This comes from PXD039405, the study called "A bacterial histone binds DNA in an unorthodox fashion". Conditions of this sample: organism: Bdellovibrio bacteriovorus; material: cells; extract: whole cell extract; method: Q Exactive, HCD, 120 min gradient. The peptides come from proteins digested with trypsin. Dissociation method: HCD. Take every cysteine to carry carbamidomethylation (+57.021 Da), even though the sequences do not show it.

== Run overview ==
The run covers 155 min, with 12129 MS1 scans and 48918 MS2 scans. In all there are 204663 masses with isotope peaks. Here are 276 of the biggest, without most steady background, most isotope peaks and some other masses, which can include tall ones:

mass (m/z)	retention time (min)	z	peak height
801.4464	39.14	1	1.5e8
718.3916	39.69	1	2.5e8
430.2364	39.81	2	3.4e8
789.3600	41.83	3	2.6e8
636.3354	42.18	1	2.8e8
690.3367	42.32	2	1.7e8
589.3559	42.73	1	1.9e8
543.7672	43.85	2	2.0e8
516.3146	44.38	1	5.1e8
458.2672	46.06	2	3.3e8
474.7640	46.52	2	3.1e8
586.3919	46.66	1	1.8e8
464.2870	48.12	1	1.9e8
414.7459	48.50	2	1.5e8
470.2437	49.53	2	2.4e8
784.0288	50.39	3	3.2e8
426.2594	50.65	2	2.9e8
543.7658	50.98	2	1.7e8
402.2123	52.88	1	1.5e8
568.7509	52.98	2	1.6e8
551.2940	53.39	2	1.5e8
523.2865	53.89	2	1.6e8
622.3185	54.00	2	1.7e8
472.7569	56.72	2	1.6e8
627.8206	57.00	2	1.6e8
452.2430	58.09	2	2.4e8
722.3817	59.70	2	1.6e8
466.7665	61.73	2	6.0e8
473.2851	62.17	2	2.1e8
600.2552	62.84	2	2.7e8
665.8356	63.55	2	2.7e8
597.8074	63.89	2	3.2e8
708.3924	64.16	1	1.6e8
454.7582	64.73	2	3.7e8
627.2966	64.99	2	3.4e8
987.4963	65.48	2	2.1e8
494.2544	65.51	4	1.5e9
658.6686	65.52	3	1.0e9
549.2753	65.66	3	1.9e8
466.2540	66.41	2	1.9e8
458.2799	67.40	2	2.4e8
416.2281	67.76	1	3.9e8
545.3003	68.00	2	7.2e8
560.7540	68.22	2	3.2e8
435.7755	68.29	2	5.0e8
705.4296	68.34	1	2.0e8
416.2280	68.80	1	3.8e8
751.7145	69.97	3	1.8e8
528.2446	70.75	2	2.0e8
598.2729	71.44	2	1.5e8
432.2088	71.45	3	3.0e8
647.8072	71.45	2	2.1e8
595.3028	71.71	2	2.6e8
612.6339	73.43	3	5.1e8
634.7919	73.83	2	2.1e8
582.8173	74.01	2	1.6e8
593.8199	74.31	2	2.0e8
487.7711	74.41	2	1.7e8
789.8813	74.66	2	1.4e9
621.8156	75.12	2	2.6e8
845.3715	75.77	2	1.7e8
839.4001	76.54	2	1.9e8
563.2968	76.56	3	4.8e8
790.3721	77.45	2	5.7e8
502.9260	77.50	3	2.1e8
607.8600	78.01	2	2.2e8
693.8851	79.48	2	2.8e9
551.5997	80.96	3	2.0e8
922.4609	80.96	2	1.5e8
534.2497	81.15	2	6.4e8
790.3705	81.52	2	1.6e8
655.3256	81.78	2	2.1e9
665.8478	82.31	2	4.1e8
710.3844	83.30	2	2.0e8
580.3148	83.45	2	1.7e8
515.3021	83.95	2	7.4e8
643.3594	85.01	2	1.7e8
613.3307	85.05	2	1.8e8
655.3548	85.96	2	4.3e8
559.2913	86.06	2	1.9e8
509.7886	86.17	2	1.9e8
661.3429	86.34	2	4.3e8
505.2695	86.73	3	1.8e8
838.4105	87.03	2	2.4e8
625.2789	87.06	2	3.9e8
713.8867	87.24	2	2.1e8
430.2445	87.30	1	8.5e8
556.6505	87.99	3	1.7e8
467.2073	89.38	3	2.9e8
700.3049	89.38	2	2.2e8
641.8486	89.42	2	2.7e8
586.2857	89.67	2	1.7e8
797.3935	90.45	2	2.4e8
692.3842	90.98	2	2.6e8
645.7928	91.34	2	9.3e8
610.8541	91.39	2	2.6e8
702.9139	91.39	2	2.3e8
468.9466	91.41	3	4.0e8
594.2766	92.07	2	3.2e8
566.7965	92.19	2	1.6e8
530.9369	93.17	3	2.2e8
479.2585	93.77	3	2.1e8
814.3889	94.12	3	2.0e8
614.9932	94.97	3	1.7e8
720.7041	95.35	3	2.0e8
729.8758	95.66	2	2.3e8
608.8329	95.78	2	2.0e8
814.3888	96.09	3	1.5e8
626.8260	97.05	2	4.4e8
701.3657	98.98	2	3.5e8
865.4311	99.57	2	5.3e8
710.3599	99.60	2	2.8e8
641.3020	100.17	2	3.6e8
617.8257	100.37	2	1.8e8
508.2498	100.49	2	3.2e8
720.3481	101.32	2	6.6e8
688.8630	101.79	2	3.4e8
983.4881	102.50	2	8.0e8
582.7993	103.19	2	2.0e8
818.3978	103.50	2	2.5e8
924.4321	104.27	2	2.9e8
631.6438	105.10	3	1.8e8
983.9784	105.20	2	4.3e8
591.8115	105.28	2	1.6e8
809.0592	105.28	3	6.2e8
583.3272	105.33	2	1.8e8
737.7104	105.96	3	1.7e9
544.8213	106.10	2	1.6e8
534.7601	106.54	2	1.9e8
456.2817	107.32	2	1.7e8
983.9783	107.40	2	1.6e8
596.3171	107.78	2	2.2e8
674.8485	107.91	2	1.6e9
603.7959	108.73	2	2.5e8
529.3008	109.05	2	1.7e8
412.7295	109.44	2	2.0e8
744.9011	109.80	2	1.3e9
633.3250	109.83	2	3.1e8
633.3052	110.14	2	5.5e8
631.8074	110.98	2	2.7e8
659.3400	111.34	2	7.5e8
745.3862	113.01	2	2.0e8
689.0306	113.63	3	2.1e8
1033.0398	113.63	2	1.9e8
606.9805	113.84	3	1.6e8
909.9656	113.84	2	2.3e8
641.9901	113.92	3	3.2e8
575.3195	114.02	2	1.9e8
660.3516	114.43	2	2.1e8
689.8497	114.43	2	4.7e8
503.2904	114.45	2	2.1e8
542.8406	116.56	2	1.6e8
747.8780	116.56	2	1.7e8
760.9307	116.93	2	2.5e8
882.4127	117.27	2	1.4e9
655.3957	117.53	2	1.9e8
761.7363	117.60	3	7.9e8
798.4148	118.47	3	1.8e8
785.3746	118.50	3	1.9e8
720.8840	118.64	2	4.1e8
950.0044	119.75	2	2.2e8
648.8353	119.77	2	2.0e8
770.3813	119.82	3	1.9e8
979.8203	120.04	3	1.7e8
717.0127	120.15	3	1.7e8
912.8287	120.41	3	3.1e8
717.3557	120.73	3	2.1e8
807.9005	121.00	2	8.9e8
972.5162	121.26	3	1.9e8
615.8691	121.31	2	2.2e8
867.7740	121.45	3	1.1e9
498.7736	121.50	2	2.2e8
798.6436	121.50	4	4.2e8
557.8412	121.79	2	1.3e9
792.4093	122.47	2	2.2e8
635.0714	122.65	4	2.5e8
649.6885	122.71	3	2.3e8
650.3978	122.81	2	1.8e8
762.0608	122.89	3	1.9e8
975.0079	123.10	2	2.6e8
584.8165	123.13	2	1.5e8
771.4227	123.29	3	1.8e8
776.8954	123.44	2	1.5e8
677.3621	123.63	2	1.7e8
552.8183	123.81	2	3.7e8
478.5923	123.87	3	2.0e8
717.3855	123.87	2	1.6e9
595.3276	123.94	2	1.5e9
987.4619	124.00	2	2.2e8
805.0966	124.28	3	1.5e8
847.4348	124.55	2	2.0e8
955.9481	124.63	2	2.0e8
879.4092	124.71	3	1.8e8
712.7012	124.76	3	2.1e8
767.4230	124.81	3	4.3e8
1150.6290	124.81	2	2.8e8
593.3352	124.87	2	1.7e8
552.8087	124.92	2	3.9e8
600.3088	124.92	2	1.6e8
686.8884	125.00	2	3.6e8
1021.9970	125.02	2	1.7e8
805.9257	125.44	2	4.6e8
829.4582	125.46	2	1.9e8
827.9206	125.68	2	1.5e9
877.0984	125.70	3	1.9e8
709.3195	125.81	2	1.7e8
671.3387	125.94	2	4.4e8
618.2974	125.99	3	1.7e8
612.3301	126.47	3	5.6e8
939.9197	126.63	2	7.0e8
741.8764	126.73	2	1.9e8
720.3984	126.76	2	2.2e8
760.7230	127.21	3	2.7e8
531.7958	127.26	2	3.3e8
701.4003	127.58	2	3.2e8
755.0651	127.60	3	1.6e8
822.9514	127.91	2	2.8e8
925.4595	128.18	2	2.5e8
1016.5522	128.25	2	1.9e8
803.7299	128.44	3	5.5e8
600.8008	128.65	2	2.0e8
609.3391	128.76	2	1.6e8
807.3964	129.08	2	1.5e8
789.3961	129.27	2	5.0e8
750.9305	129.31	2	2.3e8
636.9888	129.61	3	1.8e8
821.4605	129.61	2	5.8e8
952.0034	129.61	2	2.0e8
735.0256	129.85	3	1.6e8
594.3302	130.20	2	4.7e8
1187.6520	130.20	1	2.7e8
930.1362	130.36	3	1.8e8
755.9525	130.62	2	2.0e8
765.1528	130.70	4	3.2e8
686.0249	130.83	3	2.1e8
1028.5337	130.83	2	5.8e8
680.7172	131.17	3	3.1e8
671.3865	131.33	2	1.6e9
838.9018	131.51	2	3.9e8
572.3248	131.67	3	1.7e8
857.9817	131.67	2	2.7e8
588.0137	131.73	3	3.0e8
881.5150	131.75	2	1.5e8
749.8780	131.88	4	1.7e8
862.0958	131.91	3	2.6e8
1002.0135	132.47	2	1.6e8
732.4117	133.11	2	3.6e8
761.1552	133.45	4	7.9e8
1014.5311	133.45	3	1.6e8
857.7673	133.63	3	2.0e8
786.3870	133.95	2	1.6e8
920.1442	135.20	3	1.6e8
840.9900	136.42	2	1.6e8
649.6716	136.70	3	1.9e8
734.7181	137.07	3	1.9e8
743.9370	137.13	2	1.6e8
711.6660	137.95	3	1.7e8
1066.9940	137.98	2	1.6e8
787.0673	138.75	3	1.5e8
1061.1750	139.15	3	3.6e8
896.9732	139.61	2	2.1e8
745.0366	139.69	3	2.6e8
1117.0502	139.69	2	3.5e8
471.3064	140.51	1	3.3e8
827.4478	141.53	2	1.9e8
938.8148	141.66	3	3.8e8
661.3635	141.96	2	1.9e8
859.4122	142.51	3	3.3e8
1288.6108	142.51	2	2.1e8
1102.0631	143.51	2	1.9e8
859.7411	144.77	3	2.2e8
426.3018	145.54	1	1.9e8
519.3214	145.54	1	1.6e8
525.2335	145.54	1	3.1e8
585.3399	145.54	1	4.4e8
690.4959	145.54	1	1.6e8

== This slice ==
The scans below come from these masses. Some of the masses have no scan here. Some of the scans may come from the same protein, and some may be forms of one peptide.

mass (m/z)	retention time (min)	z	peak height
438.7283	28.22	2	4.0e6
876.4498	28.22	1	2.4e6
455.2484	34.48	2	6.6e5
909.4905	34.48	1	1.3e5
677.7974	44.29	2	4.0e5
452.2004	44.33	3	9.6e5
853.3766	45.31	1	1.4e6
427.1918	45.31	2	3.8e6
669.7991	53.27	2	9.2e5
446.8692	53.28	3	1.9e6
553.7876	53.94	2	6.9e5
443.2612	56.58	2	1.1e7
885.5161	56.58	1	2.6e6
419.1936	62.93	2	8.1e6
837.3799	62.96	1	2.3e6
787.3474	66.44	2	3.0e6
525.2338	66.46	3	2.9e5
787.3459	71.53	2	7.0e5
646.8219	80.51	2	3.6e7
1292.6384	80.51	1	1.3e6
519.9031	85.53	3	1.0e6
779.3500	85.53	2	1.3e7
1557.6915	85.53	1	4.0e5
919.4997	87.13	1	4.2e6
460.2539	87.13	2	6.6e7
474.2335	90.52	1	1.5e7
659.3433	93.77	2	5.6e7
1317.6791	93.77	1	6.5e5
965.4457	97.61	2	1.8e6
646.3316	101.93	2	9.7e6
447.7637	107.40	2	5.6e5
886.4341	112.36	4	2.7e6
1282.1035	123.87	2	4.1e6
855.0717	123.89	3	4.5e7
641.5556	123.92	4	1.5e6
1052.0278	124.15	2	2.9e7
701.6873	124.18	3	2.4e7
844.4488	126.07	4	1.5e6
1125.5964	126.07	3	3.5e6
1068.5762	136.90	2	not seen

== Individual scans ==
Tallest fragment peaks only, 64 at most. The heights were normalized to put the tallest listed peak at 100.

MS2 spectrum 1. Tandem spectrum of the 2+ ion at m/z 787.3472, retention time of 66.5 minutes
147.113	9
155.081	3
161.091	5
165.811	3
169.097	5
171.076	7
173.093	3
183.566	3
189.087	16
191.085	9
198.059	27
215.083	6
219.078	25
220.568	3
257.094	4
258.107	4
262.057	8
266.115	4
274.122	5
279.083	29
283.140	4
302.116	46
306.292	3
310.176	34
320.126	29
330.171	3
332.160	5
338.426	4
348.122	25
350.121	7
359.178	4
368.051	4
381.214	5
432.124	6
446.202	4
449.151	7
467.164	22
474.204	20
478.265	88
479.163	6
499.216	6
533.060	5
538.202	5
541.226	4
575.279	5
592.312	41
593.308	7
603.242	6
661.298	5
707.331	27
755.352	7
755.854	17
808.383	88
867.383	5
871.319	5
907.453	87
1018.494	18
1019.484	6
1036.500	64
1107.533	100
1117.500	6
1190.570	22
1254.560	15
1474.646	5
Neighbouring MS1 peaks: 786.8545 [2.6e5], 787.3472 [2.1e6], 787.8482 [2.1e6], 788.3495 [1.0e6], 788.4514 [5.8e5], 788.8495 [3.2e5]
Fragment ions:
| m/z | ion |
|---|---|
| 147.113 | y1 |
| 161.091 | a2 |
| 169.097 | int PA |
| 171.076 | b2-H2O |
| 189.087 | b2 |
| 191.085 | int M(ox)A-CO |
| 219.078 | int M(ox)A |
| 279.083 | int MM(ox) |
| 283.140 | int NPA |
| 302.116 | b3-H2O |
| 310.176 | y2 |
| 320.126 | b3 |
| 332.160 | int PAY |
| 348.122 | int M(ox)AE |
| 350.121 | int MM(ox)A |
| 381.214 | y3 |
| 446.202 | int NPAY |
| 449.151 | b4-H2O |
| 467.164 | b4 |
| 474.204 | b5-CH4SO |
| 478.265 | y4 |
| 479.163 | int MM(ox)AE |
| 538.202 | b5 |
| 575.279 | y5-NH3 |
| 592.312 | y5 |
| 603.242 | b6-CH4SO |
| 707.331 | y6 |
| 755.352 | parent-CH4SO^2 |
| 808.383 | y7 |
| 907.453 | y8 |
| 1018.494 | y9-H2O |
| 1036.500 | y9 |
| 1107.533 | y10 |
| 1190.570 | y11-CH4SO |
| 1254.560 | y11 |
Interpretation: STMM(ox)AEVTDNPAYK, 0.99

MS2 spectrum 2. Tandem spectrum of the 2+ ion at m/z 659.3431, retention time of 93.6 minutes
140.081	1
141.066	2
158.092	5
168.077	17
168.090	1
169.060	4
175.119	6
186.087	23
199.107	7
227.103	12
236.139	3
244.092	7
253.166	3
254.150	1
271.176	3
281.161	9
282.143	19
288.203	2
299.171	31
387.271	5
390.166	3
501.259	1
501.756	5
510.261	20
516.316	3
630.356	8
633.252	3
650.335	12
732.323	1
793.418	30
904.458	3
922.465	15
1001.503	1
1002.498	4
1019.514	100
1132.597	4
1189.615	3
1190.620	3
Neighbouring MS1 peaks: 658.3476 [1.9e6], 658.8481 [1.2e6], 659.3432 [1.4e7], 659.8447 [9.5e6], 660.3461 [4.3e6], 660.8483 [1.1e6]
Fragment ions:
| m/z | ion |
|---|---|
| 158.092 | a2 |
| 168.077 | b2-H2O |
| 169.060 | b2-NH3 |
| 175.119 | y1 |
| 186.087 | b2 |
| 199.107 | int PE-CO |
| 227.103 | int PE |
| 244.092 | int NE |
| 271.176 | a3 |
| 281.161 | b3-H2O |
| 282.143 | b3-NH3 |
| 288.203 | y2 |
| 299.171 | b3 |
| 387.271 | y3 |
| 390.166 | int PEY |
| 501.259 | y8-H2O^2 |
| 510.261 | y8^2 |
| 516.316 | y4 |
| 630.356 | y5 |
| 633.252 | int PEYNE |
| 650.335 | parent-H2O^2 |
| 732.323 | int PEYNEV |
| 793.418 | y6 |
| 904.458 | y7-H2O |
| 922.465 | y7 |
| 1001.503 | y8-H2O |
| 1019.514 | y8 |
| 1132.597 | y9 |
| 1189.615 | y10 |
| 1190.620 | y10 iso1 |
Interpretation: QGLPEYNEVLR, 0.99

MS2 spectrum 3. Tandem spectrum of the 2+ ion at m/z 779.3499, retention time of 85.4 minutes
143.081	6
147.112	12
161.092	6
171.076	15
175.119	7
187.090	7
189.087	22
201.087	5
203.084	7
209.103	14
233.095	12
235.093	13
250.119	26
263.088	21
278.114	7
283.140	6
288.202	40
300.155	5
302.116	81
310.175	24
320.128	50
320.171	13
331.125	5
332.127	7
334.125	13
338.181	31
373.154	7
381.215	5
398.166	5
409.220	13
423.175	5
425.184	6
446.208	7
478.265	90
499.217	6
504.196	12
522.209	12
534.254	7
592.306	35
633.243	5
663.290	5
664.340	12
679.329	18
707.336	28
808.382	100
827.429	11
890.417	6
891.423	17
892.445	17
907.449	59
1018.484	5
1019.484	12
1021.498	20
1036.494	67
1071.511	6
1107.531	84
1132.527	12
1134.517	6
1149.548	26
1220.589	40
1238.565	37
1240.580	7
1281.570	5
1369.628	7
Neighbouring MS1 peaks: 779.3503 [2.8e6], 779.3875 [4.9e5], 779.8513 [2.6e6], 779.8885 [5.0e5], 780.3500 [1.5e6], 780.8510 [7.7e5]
Compared with scan 1, this peptide measures about 15.99 Da lighter. Recurring here: scan 1's y3, y4, y5, y6, y7, y8, y9 and y10. Moved by the same mass: that scan's b5 to 522.209, y11 to 1238.565.
Fragment ions:
| m/z | ion |
|---|---|
| 147.112 | y1 |
| 161.092 | a2 |
| 171.076 | b2-H2O |
| 189.087 | b2 |
| 201.087 | int AE |
| 203.084 | int MA |
| 233.095 | int TM |
| 235.093 | int MM-CO |
| 263.088 | int MM |
| 283.140 | int NPA |
| 300.155 | int AEV |
| 302.116 | b3-H2O |
| 310.175 | y2 |
| 320.128 | b3 |
| 331.125 | int TDN |
| 332.127 | int MAE |
| 334.125 | int MMA |
| 381.215 | y3 |
| 398.166 | int DNPA |
| 478.265 | y4 |
| 504.196 | b5-H2O |
| 522.209 | b5 |
| 592.306 | y5 |
| 633.243 | b6-H2O |
| 707.336 | y6 |
| 808.382 | y7 |
| 890.417 | y8-NH3 |
| 907.449 | y8 |
| 1018.484 | y9-H2O |
| 1036.494 | y9 |
| 1107.531 | y10 |
| 1238.565 | y11 |
| 1369.628 | y12 |
Interpretation: STMMAEVTDNPAYK, 0.99

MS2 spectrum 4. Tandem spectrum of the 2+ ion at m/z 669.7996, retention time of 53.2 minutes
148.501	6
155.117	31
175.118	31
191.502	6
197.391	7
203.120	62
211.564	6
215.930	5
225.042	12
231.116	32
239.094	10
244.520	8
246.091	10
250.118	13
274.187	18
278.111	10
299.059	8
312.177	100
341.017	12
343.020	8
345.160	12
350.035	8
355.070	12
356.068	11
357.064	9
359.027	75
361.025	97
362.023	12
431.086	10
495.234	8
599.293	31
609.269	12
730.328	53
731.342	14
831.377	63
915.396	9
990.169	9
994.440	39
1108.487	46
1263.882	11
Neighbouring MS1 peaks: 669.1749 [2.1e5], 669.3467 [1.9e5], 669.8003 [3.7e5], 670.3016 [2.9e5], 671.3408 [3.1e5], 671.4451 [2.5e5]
Fragment ions:
| m/z | ion |
|---|---|
| 175.118 | y1 |
| 203.120 | a2 |
| 231.116 | b2 |
| 246.091 | int MN |
| 250.118 | int NY-CO |
| 278.111 | int NY |
| 312.177 | y2 |
| 345.160 | b3 |
| 599.293 | y5 |
| 609.269 | b5 |
| 730.328 | y6 |
| 831.377 | y7 |
| 994.440 | y8 |
| 1108.487 | y9 |
Interpretation: VMNYTMTADHR, 0.99

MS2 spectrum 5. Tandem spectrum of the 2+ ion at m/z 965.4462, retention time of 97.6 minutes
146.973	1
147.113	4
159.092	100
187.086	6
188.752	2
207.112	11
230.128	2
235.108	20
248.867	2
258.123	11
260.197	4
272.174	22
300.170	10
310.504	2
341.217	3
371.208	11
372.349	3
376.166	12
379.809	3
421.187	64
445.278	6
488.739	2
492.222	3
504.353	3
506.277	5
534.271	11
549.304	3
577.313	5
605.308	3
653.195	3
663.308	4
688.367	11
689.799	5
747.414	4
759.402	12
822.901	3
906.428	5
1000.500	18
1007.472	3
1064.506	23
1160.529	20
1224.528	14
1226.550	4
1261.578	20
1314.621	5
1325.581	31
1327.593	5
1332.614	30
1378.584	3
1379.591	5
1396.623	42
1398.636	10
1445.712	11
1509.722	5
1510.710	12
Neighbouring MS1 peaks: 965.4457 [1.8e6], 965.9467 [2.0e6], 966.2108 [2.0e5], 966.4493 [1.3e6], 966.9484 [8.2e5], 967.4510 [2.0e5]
Fragment ions:
| m/z | ion |
|---|---|
| 147.113 | y1 |
| 159.092 | immonium W |
| 207.112 | a2 |
| 230.128 | int AW-CO |
| 235.108 | b2 |
| 258.123 | int AW |
| 260.197 | y2 |
| 272.174 | int WI-CO |
| 300.170 | int WI |
| 371.208 | int AWI |
| 421.187 | b3 |
| 445.278 | y4 |
| 506.277 | a4 |
| 534.271 | b4 |
| 577.313 | a5 |
| 605.308 | b5 |
| 688.367 | y6 |
| 759.402 | y7 |
| 906.428 | y8 |
| 1000.500 | y10-CH4SO |
| 1064.506 | y10 |
| 1224.528 | y11 |
| 1261.578 | y12-CH4SO |
| 1325.581 | y12 |
| 1332.614 | y13-CH4SO |
| 1379.591 | y13-NH3 |
| 1396.623 | y13 |
| 1445.712 | y14-CH4SO |
Interpretation: YAWIATCGTM(ox)ANENALK, 0.99

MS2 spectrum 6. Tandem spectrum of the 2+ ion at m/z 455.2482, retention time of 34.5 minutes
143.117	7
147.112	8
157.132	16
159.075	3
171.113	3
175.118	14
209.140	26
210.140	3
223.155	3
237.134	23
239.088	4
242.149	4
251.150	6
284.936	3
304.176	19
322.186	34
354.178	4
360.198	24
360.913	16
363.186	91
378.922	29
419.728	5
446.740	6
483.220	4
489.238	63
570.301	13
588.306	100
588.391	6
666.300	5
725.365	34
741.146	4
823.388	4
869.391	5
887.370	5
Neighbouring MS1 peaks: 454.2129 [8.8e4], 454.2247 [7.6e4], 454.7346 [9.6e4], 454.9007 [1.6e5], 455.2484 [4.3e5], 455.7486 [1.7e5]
Fragment ions:
| m/z | ion |
|---|---|
| 157.132 | a2 |
| 175.118 | y1 |
| 209.140 | int HV-CO |
| 223.155 | int LH-CO |
| 237.134 | int HV |
| 251.150 | int LH |
| 304.176 | b3-H2O |
| 322.186 | b3 |
| 354.178 | y6-H2O^2 |
| 360.198 | y3 |
| 363.186 | y6^2 |
| 419.728 | y7^2 |
| 489.238 | y4 |
| 570.301 | y5-H2O |
| 588.306 | y5 |
| 725.365 | y6 |
Interpretation: ALHVEGQR, 0.99

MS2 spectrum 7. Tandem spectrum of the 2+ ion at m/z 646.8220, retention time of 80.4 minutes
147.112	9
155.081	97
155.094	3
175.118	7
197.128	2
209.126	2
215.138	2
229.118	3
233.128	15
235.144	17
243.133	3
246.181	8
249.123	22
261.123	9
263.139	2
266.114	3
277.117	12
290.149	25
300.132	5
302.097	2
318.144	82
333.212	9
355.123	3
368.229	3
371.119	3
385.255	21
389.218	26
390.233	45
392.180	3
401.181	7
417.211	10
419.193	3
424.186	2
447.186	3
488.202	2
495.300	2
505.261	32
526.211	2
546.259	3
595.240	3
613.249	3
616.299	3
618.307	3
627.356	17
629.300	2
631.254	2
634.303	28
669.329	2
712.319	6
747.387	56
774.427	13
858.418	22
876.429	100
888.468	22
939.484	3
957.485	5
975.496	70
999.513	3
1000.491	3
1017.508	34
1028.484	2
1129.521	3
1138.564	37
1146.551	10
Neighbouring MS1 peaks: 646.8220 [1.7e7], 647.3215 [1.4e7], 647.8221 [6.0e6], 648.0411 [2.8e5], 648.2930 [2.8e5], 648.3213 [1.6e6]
Fragment ions:
| m/z | ion |
|---|---|
| 147.112 | y1 |
| 155.081 | b2 |
| 215.138 | int EL-CO |
| 229.118 | int VE |
| 233.128 | int PY-CO |
| 235.144 | int YV-CO |
| 243.133 | int EL |
| 246.181 | y2 |
| 261.123 | int PY |
| 263.139 | int YV |
| 290.149 | a3 |
| 300.132 | b3-H2O |
| 302.097 | int EDG |
| 318.144 | b3 |
| 333.212 | y3 |
| 389.218 | a4 |
| 390.233 | y4 |
| 392.180 | int YVE |
| 417.211 | b4 |
| 505.261 | y5 |
| 546.259 | b5 |
| 616.299 | y6-H2O |
| 618.307 | y11^2 |
| 634.303 | y6 |
| 747.387 | y7 |
| 858.418 | y8-H2O |
| 876.429 | y8 |
| 957.485 | y9-H2O |
| 975.496 | y9 |
| 1138.564 | y10 |
Interpretation: GPYVELEDGSVK, 0.99
Apparently also in the isolation window: FEENFNQPIR, 2+, precursor 647.31. Ions: y1 175.118, b2 277.117, y3 385.255, y5 627.356, y6 774.427, y7 888.468, y8 1017.508, y9 1146.551

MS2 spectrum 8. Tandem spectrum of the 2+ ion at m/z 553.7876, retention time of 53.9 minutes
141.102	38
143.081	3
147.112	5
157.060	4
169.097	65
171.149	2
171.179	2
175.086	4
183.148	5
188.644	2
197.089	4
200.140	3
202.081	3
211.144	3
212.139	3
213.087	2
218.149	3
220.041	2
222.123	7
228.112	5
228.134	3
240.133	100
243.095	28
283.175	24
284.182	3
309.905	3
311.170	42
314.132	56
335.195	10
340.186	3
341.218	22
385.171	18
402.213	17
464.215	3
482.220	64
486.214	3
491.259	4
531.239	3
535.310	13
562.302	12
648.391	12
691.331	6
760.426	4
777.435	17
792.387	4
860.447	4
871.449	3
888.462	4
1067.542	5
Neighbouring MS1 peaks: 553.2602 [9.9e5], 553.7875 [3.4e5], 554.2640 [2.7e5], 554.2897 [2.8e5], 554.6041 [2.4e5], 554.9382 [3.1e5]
Fragment ions:
| m/z | ion |
|---|---|
| 147.112 | y1 |
| 202.081 | b2 |
| 335.195 | y3 |
| 535.310 | y5 |
| 648.391 | y6 |
| 777.435 | y7 |
| 888.462 | y8-NH3 |
Interpretation: NSQEISLTSK, 0.90

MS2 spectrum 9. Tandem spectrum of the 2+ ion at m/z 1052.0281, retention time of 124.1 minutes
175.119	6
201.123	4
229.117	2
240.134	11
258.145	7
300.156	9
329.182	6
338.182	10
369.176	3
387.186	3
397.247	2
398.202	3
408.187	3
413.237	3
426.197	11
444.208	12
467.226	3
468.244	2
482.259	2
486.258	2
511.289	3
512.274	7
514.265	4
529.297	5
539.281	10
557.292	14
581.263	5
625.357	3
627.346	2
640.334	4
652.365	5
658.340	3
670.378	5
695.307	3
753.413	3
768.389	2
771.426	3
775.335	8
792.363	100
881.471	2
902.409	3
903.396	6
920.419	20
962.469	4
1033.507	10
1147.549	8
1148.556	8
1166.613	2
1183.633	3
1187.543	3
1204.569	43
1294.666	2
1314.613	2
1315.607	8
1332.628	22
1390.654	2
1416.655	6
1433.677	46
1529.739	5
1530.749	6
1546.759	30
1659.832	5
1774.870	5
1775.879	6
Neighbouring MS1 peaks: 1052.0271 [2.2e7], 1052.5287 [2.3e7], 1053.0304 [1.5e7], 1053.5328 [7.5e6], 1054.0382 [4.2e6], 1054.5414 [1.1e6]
Fragment ions:
| m/z | ion |
|---|---|
| 175.119 | y1 |
| 201.123 | int SL |
| 229.117 | int DI |
| 240.134 | b3-H2O |
| 258.145 | b3 |
| 300.156 | int LAD |
| 329.182 | b4 |
| 338.182 | y2 |
| 387.186 | int SLAD |
| 413.237 | int LADI |
| 426.197 | b5-H2O |
| 444.208 | b5 |
| 467.226 | y3 |
| 529.297 | a6 |
| 539.281 | b6-H2O |
| 557.292 | b6 |
| 581.263 | y4 |
| 652.365 | b7-H2O |
| 670.378 | b7 |
| 695.307 | y5 |
| 753.413 | b8-H2O |
| 771.426 | b8 |
| 775.335 | y6-NH3 |
| 792.363 | y6 |
| 881.471 | b9-H2O |
| 902.409 | y7-H2O |
| 903.396 | y7-NH3 |
| 920.419 | y7 |
| 1033.507 | y8 |
| 1147.549 | y9 |
| 1148.556 | y9 iso1 |
| 1166.613 | b12-NH3 |
| 1183.633 | b12 |
| 1187.543 | y10-NH3 |
| 1204.569 | y10 |
| 1294.666 | b13-NH3 |
| 1314.613 | y11-H2O |
| 1315.607 | y11-NH3 |
| 1332.628 | y11 |
| 1416.655 | y12-NH3 |
| 1433.677 | y12 |
| 1529.739 | y13-NH3 |
| 1530.749 | y13-NH3 iso1 |
| 1546.759 | y13 |
| 1659.832 | y14 |
| 1774.870 | y15 |
| 1775.879 | y15 iso1 |
Interpretation: GSLADILTQGNLQPNNEYR, 0.99

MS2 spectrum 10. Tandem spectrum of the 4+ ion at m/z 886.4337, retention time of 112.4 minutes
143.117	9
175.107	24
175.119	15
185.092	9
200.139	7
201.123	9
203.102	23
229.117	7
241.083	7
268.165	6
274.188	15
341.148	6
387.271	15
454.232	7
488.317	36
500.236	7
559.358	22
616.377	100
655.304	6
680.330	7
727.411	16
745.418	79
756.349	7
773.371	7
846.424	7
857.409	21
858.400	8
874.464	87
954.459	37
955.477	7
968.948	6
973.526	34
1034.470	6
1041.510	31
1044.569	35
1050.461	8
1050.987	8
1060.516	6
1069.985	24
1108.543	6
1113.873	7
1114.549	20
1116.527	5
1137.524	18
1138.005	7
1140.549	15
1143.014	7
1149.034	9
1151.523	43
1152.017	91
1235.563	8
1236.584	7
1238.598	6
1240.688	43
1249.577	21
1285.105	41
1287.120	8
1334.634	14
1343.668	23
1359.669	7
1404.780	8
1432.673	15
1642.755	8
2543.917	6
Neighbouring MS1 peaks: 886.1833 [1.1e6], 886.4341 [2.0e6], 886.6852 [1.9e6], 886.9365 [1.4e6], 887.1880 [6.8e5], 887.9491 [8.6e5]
Fragment ions:
| m/z | ion |
|---|---|
| 175.107 | a2 |
| 175.119 | y1 |
| 185.092 | b2-H2O |
| 201.123 | int TV |
| 203.102 | b2 |
| 229.117 | int VE |
| 268.165 | int PVA |
| 274.188 | y2 |
| 387.271 | y3 |
| 454.232 | int PLNE |
| 488.317 | y4 |
| 559.358 | y5 |
| 616.377 | y6 |
| 727.411 | y7-H2O |
| 745.418 | y7 |
| 857.409 | b8 |
| 874.464 | y8 |
| 954.459 | b9 |
| 973.526 | y9 |
| 1044.569 | y10 |
| 1069.985 | b20^2 |
| 1113.873 | y31^3 |
| 1143.014 | b21-NH3^2 |
| 1151.523 | b21^2 |
| 1152.017 | b21^2 iso1 |
| 1240.688 | y12 |
| 1249.577 | b23^2 |
| 1285.105 | b24^2 |
| 1334.634 | b25^2 |
Interpretation: TTTDTTVHPLNELSMGTSHDYPVAVEEGATIVR picked at isotope +1, 0.90

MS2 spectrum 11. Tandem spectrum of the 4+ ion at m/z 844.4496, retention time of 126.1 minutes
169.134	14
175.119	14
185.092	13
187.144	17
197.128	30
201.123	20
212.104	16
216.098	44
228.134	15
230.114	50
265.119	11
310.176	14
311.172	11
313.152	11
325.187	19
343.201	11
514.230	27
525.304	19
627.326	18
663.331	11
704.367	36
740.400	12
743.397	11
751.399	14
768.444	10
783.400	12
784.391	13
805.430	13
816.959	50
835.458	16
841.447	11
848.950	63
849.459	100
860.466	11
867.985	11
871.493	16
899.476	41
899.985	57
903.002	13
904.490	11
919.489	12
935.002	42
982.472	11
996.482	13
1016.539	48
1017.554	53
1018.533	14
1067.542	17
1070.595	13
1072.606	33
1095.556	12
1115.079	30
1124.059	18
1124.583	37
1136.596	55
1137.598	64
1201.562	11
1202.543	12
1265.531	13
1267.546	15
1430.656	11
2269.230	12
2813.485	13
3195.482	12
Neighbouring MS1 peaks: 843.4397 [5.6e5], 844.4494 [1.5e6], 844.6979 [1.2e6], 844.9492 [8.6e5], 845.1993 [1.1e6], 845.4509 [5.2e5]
Fragment ions:
| m/z | ion |
|---|---|
| 212.104 | b3-H2O |
| 216.098 | int GGT |
| 228.134 | int IGG |
| 230.114 | b3 |
| 310.176 | y2 |
| 325.187 | b4-H2O |
| 343.201 | b4 |
| 514.230 | y4 |
| 525.304 | b6-H2O |
| 627.326 | y5 |
| 740.400 | y6 |
| 816.959 | y15-CH4SO^2 |
| 848.950 | y15^2 |
| 849.459 | y15^2 iso1 |
| 871.493 | b9 |
| 899.476 | y16^2 |
| 899.985 | y16^2 iso1 |
| 903.002 | y17-CH4SO^2 |
| 935.002 | y17^2 |
| 1016.539 | y18^2 |
| 1072.606 | y10-CH4SO |
| 1095.556 | y20^2 |
| 1115.079 | y21-H2O^2 |
| 1124.059 | y21^2 |
| 1136.596 | y10 |
| 1137.598 | y10 iso1 |
Interpretation: GATITVTNIGSIGGTYATPVINHPEVAILGM(ox)YK, 0.90

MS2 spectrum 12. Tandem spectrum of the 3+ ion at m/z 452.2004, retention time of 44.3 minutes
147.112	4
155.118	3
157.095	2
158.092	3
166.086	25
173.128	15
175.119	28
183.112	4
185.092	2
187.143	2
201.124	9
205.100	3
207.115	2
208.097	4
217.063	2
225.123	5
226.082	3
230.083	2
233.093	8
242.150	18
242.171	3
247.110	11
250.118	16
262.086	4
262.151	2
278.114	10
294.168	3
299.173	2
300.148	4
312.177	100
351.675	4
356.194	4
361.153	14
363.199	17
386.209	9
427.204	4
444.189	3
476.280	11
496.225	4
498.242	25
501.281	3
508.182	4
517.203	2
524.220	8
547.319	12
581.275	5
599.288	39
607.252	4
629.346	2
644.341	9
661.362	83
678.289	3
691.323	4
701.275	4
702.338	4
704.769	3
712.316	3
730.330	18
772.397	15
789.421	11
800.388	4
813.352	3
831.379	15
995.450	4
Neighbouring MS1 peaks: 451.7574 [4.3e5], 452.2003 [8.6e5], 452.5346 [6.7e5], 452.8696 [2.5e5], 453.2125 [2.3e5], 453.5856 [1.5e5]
Against scan 4, the neutral mass is about 15.99 Da heavier. Shared peaks include scan 4's y1, y2, y5, y6 and y7. Moved by the same mass: that scan's b2 to 247.110, b3 to 361.153.
Fragment ions:
| m/z | ion |
|---|---|
| 158.092 | y1-NH3 |
| 175.119 | y1 |
| 183.112 | b2-CH4SO |
| 205.100 | y3-H2O^2 |
| 233.093 | int TM |
| 247.110 | b2 |
| 250.118 | int NY-CO |
| 262.086 | int M(ox)N |
| 278.114 | int NY |
| 294.168 | y2-H2O |
| 300.148 | y5^2 |
| 312.177 | y2 |
| 361.153 | b3 |
| 427.204 | y3 |
| 496.225 | a4 |
| 498.242 | y4 |
| 524.220 | b4 |
| 581.275 | y5-H2O |
| 599.288 | y5 |
| 607.252 | b5-H2O |
| 712.316 | y6-H2O |
| 730.330 | y6 |
| 831.379 | y7 |
Interpretation: VM(ox)NYTMTADHR, 0.99

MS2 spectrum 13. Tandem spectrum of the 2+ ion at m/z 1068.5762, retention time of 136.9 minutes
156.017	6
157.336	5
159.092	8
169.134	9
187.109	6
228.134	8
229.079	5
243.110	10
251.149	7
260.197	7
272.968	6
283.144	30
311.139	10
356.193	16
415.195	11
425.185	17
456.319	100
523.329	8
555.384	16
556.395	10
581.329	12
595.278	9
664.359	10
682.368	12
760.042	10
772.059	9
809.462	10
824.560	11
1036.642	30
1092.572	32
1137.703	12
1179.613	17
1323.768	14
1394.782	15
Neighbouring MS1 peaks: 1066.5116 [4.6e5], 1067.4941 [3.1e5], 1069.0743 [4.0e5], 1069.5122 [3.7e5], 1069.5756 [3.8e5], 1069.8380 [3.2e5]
Fragment ions:
| m/z | ion |
|---|---|
| 228.134 | int NL |
| 260.197 | y2 |
| 283.144 | a2 |
| 311.139 | b2 |
| 425.185 | b3 |
| 456.319 | y4 |
| 555.384 | y5 |
| 581.329 | int PN(deam)GLVV |
| 595.278 | b5 |
| 824.560 | y8 |
| 1036.642 | y10 |
| 1137.703 | y11 |
| 1323.768 | y13 |
| 1394.782 | y14 |
Interpretation: YFNLGFAADTPN(deam)GLVVPVIK, 0.65; or YFNIGFAADTPN(deam)GLVVPVIK, 0.30

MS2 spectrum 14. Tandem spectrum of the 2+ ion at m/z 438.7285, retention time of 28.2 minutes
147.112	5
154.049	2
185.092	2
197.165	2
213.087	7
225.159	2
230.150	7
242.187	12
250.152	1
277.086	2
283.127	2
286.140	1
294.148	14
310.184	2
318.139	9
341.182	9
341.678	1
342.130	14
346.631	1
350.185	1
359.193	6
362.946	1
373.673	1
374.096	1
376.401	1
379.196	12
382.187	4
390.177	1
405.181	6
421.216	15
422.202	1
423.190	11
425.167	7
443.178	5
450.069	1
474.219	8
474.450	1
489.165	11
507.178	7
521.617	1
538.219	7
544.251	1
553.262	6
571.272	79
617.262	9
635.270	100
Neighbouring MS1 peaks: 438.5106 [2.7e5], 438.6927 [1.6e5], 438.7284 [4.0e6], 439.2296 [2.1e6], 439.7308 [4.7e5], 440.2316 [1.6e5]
Fragment ions:
| m/z | ion |
|---|---|
| 147.112 | y1 |
| 185.092 | int PD-CO |
| 213.087 | int PD |
| 225.159 | b2-NH3 |
| 230.150 | y2-CH4SO |
| 242.187 | b2 |
| 277.086 | int EM(ox) |
| 286.140 | y5-CH4SO^2 |
| 294.148 | y2 |
| 318.139 | y5^2 |
| 341.182 | int KPD |
| 342.130 | int PDE |
| 350.185 | y6-CH4SO^2 |
| 359.193 | y3-CH4SO |
| 373.673 | y6-NH3^2 |
| 382.187 | y6^2 |
| 405.181 | y3-H2O |
| 423.190 | y3 |
| 474.219 | y4-CH4SO |
| 489.165 | int PDEM(ox) |
| 538.219 | y4 |
| 571.272 | y5-CH4SO |
| 617.262 | y5-H2O |
| 635.270 | y5 |
Interpretation: LKPDEM(ox)K, 0.99

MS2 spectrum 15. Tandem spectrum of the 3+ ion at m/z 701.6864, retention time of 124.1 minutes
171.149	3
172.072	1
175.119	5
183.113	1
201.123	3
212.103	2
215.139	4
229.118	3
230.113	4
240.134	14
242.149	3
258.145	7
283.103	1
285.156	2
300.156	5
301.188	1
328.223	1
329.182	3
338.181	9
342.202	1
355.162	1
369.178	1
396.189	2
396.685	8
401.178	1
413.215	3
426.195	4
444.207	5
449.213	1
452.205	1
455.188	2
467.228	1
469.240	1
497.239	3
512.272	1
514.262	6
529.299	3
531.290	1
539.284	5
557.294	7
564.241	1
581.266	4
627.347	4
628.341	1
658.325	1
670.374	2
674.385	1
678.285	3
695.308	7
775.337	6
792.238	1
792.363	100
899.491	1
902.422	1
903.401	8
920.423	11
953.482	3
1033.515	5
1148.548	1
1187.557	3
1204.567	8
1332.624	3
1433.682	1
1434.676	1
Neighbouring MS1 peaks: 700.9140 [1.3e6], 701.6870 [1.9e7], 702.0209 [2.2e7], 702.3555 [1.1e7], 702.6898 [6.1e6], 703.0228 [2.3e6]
Same neutral mass as scan 9, at another charge and at about the same time. Recurring here: that scan's y4, y5, y6, y7, y8, y10, y11 and y12.
Fragment ions:
| m/z | ion |
|---|---|
| 172.072 | int GN |
| 175.119 | y1 |
| 183.113 | int SL-H2O |
| 201.123 | int SL |
| 212.103 | int PN |
| 215.139 | int LT |
| 229.118 | int DI |
| 230.113 | int TQ |
| 240.134 | b3-H2O |
| 242.149 | int LQ |
| 258.145 | b3 |
| 285.156 | int GNL |
| 300.156 | int LAD |
| 301.188 | a4 |
| 328.223 | int ILT |
| 329.182 | b4 |
| 338.181 | y2 |
| 342.202 | int DIL |
| 396.685 | y6^2 |
| 401.178 | int TQGN |
| 413.215 | int QGNL |
| 426.195 | b5-H2O |
| 444.207 | b5 |
| 449.213 | y3-H2O |
| 452.205 | y7-NH3^2 |
| 455.188 | int PNNE |
| 467.228 | y3 |
| 529.299 | a6 |
| 539.284 | b6-H2O |
| 557.294 | b6 |
| 564.241 | y4-NH3 |
| 581.266 | y4 |
| 670.374 | b7 |
| 678.285 | y5-NH3 |
| 695.308 | y5 |
| 775.337 | y6-NH3 |
| 792.363 | y6 |
| 899.491 | b9 |
| 902.422 | y7-H2O |
| 903.401 | y7-NH3 |
| 920.423 | y7 |
| 1033.515 | y8 |
| 1187.557 | y10-NH3 |
| 1204.567 | y10 |
| 1332.624 | y11 |
| 1433.682 | y12 |
| 1434.676 | y12 iso1 |
Interpretation: GSLADILTQGNLQPNNEYR, 0.99

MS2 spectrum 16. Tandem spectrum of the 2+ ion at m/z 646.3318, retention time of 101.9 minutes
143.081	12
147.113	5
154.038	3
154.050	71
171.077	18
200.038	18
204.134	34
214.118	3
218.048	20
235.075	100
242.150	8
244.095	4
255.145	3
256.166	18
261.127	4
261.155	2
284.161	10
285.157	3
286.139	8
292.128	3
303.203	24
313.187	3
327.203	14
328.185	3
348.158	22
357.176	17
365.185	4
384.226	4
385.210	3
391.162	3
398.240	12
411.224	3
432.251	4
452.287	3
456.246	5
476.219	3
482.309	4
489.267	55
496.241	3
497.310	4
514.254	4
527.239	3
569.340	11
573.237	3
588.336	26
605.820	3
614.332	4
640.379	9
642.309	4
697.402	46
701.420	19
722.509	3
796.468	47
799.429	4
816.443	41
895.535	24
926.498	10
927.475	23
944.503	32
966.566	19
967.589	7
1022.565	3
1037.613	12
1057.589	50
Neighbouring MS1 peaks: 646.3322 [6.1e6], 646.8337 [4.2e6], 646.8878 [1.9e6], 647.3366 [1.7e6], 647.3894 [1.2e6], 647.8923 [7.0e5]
Fragment ions:
| m/z | ion |
|---|---|
| 147.113 | y1 |
| 171.077 | b2-CH4SO |
| 204.134 | y2 |
| 235.075 | b2 |
| 242.150 | int IQ |
| 244.095 | int QD |
| 261.127 | int M(ox)I |
| 284.161 | b3-CH4SO |
| 286.139 | int VGE |
| 303.203 | y3 |
| 328.185 | int DLV |
| 348.158 | b3 |
| 357.176 | int IQD |
| 385.210 | int DLVG |
| 456.246 | int QDLV |
| 476.219 | b4 |
| 489.267 | y5 |
| 573.237 | b5-H2O |
| 588.336 | y6 |
| 614.332 | parent-CH4SO^2 |
| 701.420 | y7 |
| 816.443 | y8 |
| 926.498 | y9-H2O |
| 927.475 | y9-NH3 |
| 944.503 | y9 |
| 1057.589 | y10 |
Interpretation: SM(ox)IQDLVGEVGK, 0.99

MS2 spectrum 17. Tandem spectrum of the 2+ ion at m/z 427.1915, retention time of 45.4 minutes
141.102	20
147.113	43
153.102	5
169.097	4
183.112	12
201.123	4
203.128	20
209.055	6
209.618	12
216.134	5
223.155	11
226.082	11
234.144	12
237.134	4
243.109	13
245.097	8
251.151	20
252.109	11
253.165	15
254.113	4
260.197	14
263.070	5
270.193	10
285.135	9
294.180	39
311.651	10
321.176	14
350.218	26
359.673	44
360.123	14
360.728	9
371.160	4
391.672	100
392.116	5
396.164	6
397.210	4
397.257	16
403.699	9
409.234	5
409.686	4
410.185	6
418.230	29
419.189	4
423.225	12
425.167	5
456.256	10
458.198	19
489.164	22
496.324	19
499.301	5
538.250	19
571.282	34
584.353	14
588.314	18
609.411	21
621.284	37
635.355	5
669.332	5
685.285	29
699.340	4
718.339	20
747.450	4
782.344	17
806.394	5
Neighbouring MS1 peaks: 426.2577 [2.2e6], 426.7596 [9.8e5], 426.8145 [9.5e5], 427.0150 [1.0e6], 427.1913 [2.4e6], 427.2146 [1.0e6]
Fragment ions:
| m/z | ion |
|---|---|
| 141.102 | a2 |
| 147.113 | y1 |
| 169.097 | b2 |
| 294.180 | y2 |
| 359.673 | y6-CH4SO^2 |
| 360.123 | int PM(ox)D |
| 391.672 | y6^2 |
| 423.225 | y3 |
| 489.164 | int PM(ox)DE |
| 538.250 | y4 |
| 621.284 | y5-CH4SO |
| 685.285 | y5 |
| 718.339 | y6-CH4SO |
| 782.344 | y6 |
Interpretation: APM(ox)DEFK, 0.99
Apparently also in the isolation window: IREGDQVEFHLHNHPSSK, 5+, precursor 426.82. Ions: y2 234.144, b2 270.193, y3 321.176, y4 418.230, b4 456.256, b5 571.282, y6 669.332, b6 699.340, y7 806.394

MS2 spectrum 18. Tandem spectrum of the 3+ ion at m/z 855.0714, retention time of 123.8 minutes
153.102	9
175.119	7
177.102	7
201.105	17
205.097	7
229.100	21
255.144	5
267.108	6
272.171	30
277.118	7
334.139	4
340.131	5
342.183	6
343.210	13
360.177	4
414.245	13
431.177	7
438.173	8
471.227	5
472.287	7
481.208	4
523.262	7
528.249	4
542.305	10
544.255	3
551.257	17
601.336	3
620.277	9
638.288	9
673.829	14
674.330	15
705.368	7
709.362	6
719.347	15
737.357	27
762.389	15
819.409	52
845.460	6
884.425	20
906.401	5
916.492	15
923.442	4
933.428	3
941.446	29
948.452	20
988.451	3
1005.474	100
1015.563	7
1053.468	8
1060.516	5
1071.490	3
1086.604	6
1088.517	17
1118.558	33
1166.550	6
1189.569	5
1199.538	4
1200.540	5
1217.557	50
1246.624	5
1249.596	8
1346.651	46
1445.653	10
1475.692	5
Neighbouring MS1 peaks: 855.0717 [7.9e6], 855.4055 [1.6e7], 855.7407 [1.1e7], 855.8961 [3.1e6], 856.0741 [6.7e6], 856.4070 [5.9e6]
Fragment ions:
| m/z | ion |
|---|---|
| 175.119 | y1 |
| 177.102 | int FG-CO |
| 201.105 | int PM-CO |
| 205.097 | int FG |
| 229.100 | int PM |
| 255.144 | y2-NH3 |
| 267.108 | b2 |
| 272.171 | y2 |
| 277.118 | int FE |
| 334.139 | int GFE |
| 342.183 | int PML |
| 343.210 | y3 |
| 360.177 | b7-H2O^2 |
| 414.245 | y4 |
| 438.173 | b4 |
| 471.227 | b9^2 |
| 481.208 | int FGFE |
| 523.262 | a5 |
| 528.249 | int PMLGE |
| 542.305 | y5 |
| 551.257 | b5 |
| 620.277 | b6-H2O |
| 638.288 | b6 |
| 673.829 | y13^2 |
| 674.330 | y13^2 iso1 |
| 705.368 | y6 |
| 709.362 | a7 |
| 719.347 | b7-H2O |
| 737.357 | b7 |
| 762.389 | y7 |
| 819.409 | y8 |
| 884.425 | b8 |
| 923.442 | b9-H2O |
| 941.446 | b9 |
| 948.452 | y9 |
| 988.451 | y10-NH3 |
| 1005.474 | y10 |
| 1060.516 | a10 |
| 1071.490 | b10-NH3 |
| 1088.517 | b10 |
| 1118.558 | y11 |
| 1189.569 | a11 |
| 1199.538 | b11-H2O |
| 1200.540 | b11-NH3 |
| 1217.557 | b11 |
| 1249.596 | y12 |
| 1346.651 | y13 |
| 1445.653 | b13 |
| 1475.692 | y14 |
Interpretation: HEGNISVFGFEPMLGEGGYQAAPR, 0.99

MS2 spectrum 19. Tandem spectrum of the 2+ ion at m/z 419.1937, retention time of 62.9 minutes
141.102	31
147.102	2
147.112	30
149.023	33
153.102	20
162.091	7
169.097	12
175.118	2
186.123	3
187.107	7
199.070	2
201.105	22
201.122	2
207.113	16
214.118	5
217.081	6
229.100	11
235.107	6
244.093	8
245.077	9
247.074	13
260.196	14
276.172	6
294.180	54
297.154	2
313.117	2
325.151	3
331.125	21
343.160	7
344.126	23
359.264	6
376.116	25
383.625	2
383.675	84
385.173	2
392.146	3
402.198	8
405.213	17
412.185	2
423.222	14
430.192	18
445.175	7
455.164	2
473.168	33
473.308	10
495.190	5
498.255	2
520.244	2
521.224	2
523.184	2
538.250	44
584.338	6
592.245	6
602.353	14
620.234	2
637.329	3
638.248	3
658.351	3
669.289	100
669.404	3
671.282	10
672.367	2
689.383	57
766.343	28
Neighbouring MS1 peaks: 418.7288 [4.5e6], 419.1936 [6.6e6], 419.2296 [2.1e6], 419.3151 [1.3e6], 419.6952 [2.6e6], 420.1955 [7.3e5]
Relative to scan 17, this peptide measures about 16.00 Da lighter. Recurring here: scan 17's b2, y1, y2, y3 and y4. Moved by the same mass, divided by the ion's charge: scan 17's y5 to 669.289, y6 to 766.343, y6^2 to 383.675.
Fragment ions:
| m/z | ion |
|---|---|
| 141.102 | a2 |
| 147.112 | y1 |
| 169.097 | b2 |
| 201.105 | int PM-CO |
| 217.081 | int DE-CO |
| 229.100 | int PM |
| 245.077 | int DE |
| 247.074 | int MD |
| 276.172 | y2-H2O |
| 294.180 | y2 |
| 344.126 | int PMD |
| 376.116 | int MDE |
| 383.675 | y6^2 |
| 392.146 | int DEF |
| 405.213 | y3-H2O |
| 423.222 | y3 |
| 473.168 | int PMDE |
| 520.244 | y4-H2O |
| 521.224 | y4-NH3 |
| 523.184 | int MDEF |
| 538.250 | y4 |
| 620.234 | int PMDEF |
| 669.289 | y5 |
| 766.343 | y6 |
Interpretation: APMDEFK, 0.99
Apparently also in the isolation window: FSENVLK, 2+, precursor 418.73. Ions: b2 235.107, y2 260.196, y3 359.264, y4 473.308, y5 602.353, y6 689.383

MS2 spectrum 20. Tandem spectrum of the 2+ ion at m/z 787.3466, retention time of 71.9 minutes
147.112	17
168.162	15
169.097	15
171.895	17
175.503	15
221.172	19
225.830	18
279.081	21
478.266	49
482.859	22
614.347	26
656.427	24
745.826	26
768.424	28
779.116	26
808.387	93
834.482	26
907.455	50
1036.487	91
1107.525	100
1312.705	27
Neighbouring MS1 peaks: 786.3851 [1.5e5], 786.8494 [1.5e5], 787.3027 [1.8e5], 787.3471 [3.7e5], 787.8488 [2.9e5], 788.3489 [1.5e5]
Same precursor as scan 1, but 5 min later. Shared peaks include scan 1's y1, y4, y7, y8, y9 and y10.
Fragment ions:
| m/z | ion |
|---|---|
| 147.112 | y1 |
| 169.097 | int PA |
| 279.081 | int MM(ox) |
| 478.266 | y4 |
| 808.387 | y7 |
| 907.455 | y8 |
| 1036.487 | y9 |
| 1107.525 | y10 |
Interpretation: STMM(ox)AEVTDNPAYK, 0.70; or STM(ox)MAEVTDNPAYK, 0.20

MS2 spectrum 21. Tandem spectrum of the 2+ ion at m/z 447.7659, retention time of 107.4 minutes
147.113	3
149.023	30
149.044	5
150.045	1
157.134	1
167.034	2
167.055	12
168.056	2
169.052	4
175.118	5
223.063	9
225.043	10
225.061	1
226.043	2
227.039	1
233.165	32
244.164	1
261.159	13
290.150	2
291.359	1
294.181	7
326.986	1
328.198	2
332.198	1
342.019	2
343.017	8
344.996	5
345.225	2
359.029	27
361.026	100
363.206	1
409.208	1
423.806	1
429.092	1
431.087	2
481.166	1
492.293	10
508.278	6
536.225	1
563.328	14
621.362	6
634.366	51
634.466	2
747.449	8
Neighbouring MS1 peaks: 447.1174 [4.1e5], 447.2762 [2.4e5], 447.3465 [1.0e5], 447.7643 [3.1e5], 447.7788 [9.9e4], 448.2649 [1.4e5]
Fragment ions:
| m/z | ion |
|---|---|
| 175.118 | y1 |
| 233.165 | a2 |
| 261.159 | b2 |
| 290.150 | int AAF |
| 328.198 | y3-NH3 |
| 332.198 | b3 |
| 345.225 | y3 |
| 492.293 | y4 |
| 563.328 | y5 |
| 634.366 | y6 |
| 747.449 | y7 |
Interpretation: FLAAFIGR, 0.90

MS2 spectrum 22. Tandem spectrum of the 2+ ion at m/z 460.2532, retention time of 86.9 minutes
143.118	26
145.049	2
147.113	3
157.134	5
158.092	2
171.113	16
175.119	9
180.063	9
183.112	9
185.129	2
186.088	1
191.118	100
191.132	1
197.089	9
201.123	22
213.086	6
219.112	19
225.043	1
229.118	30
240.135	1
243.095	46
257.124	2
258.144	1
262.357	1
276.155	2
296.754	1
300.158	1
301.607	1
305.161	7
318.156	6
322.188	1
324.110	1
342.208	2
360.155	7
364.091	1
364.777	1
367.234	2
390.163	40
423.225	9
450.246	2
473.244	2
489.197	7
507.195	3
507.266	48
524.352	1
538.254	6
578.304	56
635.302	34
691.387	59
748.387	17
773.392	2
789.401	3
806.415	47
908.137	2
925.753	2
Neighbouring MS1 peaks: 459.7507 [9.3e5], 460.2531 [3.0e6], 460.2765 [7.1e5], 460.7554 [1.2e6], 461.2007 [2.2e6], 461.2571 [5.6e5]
Fragment ions:
| m/z | ion |
|---|---|
| 157.134 | int LA-CO |
| 158.092 | y1-NH3 |
| 175.119 | y1 |
| 185.129 | int LA |
| 186.088 | int GQ |
| 201.123 | a2 |
| 229.118 | b2 |
| 257.124 | int AGQ |
| 300.158 | int DLA |
| 305.161 | y2-NH3 |
| 322.188 | y2 |
| 450.246 | y3 |
| 507.266 | y4 |
| 578.304 | y5 |
| 691.387 | y6 |
| 806.415 | y7 |
Interpretation: IDLAGQFR, 0.99

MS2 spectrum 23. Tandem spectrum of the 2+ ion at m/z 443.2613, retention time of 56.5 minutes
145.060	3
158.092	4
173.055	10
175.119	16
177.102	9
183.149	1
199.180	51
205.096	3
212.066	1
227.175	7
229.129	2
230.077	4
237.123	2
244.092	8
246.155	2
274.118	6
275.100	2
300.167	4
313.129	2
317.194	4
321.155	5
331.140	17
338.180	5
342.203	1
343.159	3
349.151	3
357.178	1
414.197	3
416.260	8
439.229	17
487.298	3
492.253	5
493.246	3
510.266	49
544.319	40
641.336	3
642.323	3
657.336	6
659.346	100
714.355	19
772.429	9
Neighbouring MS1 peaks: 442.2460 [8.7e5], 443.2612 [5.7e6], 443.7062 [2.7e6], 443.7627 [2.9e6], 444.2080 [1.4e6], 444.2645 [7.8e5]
Fragment ions:
| m/z | ion |
|---|---|
| 145.060 | int DG-CO |
| 158.092 | y1-NH3 |
| 173.055 | int DG |
| 175.119 | y1 |
| 199.180 | a2 |
| 227.175 | b2 |
| 229.129 | y2-NH3 |
| 244.092 | int DGA |
| 246.155 | y2 |
| 300.167 | y3-NH3 |
| 317.194 | y3 |
| 342.203 | b3 |
| 343.159 | int DGAV |
| 357.178 | int IDGA |
| 416.260 | y4 |
| 487.298 | y5 |
| 544.319 | y6 |
| 641.336 | y7-H2O |
| 642.323 | y7-NH3 |
| 659.346 | y7 |
| 772.429 | y8 |
Interpretation: LIDGAVAAR, 0.99

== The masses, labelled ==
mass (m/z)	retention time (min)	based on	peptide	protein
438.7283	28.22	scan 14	LKPDEM(ox)K	pdhC
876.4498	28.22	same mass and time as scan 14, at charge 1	LKPDEM(ox)K	pdhC
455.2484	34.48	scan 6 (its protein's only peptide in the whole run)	ALHVEGQR	Pyridoxal phosphate homeostasis protein (Q6MQK0) (rests on one peptide)
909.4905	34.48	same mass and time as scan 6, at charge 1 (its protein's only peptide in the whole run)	ALHVEGQR	Pyridoxal phosphate homeostasis protein (Q6MQK0) (rests on one peptide)
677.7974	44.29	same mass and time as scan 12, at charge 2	VM(ox)NYTMTADHR	pdhC
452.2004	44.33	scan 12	VM(ox)NYTMTADHR	pdhC
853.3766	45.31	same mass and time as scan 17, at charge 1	APM(ox)DEFK	argD
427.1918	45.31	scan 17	APM(ox)DEFK	argD
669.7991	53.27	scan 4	VMNYTMTADHR	pdhC
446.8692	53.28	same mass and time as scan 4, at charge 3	VMNYTMTADHR	pdhC
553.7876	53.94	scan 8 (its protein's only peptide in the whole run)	NSQEISLTSK	DNA-binding response regulator (A0A1Z3N709) (rests on one peptide)
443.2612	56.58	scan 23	LIDGAVAAR	pdhC
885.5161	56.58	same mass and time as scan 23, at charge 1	LIDGAVAAR	pdhC
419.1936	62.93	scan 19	APMDEFK	argD
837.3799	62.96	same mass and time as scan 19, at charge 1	APMDEFK	argD
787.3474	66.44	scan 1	STMM(ox)AEVTDNPAYK	argD
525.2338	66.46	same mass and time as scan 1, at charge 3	STMM(ox)AEVTDNPAYK	argD
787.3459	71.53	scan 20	STMM(ox)AEVTDNPAYK (site uncertain)	argD
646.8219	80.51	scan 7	GPYVELEDGSVK	argD
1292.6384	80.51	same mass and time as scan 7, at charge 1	GPYVELEDGSVK	argD
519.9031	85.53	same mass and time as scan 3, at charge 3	STMMAEVTDNPAYK	argD
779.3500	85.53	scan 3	STMMAEVTDNPAYK	argD
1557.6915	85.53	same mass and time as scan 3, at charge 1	STMMAEVTDNPAYK	argD
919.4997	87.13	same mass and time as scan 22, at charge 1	IDLAGQFR	argD
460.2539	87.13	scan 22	IDLAGQFR	argD
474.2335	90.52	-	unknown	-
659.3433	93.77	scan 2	QGLPEYNEVLR	argD
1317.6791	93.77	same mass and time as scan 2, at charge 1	QGLPEYNEVLR	argD
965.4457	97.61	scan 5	YAWIATCGTM(ox)ANENALK	argD
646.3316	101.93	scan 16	SM(ox)IQDLVGEVGK	argD
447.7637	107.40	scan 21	FLAAFIGR	pdhC
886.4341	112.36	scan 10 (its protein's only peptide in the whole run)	TTTDTTVHPLNELSMGTSHDYPVAVEEGATIVR picked at isotope +1	Pyridoxal phosphate homeostasis protein (Q6MQK0) (rests on one peptide)
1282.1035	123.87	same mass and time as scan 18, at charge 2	HEGNISVFGFEPMLGEGGYQAAPR	argD
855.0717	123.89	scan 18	HEGNISVFGFEPMLGEGGYQAAPR	argD
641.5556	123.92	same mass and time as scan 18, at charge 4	HEGNISVFGFEPMLGEGGYQAAPR	argD
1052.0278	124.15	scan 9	GSLADILTQGNLQPNNEYR	argD
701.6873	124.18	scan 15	GSLADILTQGNLQPNNEYR	argD
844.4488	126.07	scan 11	GATITVTNIGSIGGTYATPVINHPEVAILGM(ox)YK	pdhC
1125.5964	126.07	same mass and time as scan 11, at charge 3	GATITVTNIGSIGGTYATPVINHPEVAILGM(ox)YK	pdhC
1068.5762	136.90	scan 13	YFNLGFAADTPN(deam)GLVVPVIK (I or L uncertain)	pdhC

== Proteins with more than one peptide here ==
- Scans 1, 2, 3, 5, 7, 9, 15, 16, 17, 18, 19, 20 and 22: 9 peptides of Acetylornithine/succinyldiaminopimelate aminotransferase (argD, Q6MRF9). These scans cover residues 17-28, 38-44, 51-58, 74-85, 111-129, 147-163, 186-210 and 236-259 of its 458 residues.
- Scans 4, 11, 12, 13, 14, 21 and 23: 6 peptides of Dihydrolipoamide acetyltransferase component of pyruvate dehydrogenase complex (pdhC, Q6MPR6). These scans cover residues 403-422, 448-487 and 504-531 of its 543 residues.
- Scans 6 and 10: 2 peptides of Pyridoxal phosphate homeostasis protein (Bd0466, Q6MQK0). These scans cover residues 29-36 and 174-206 of its 219 residues.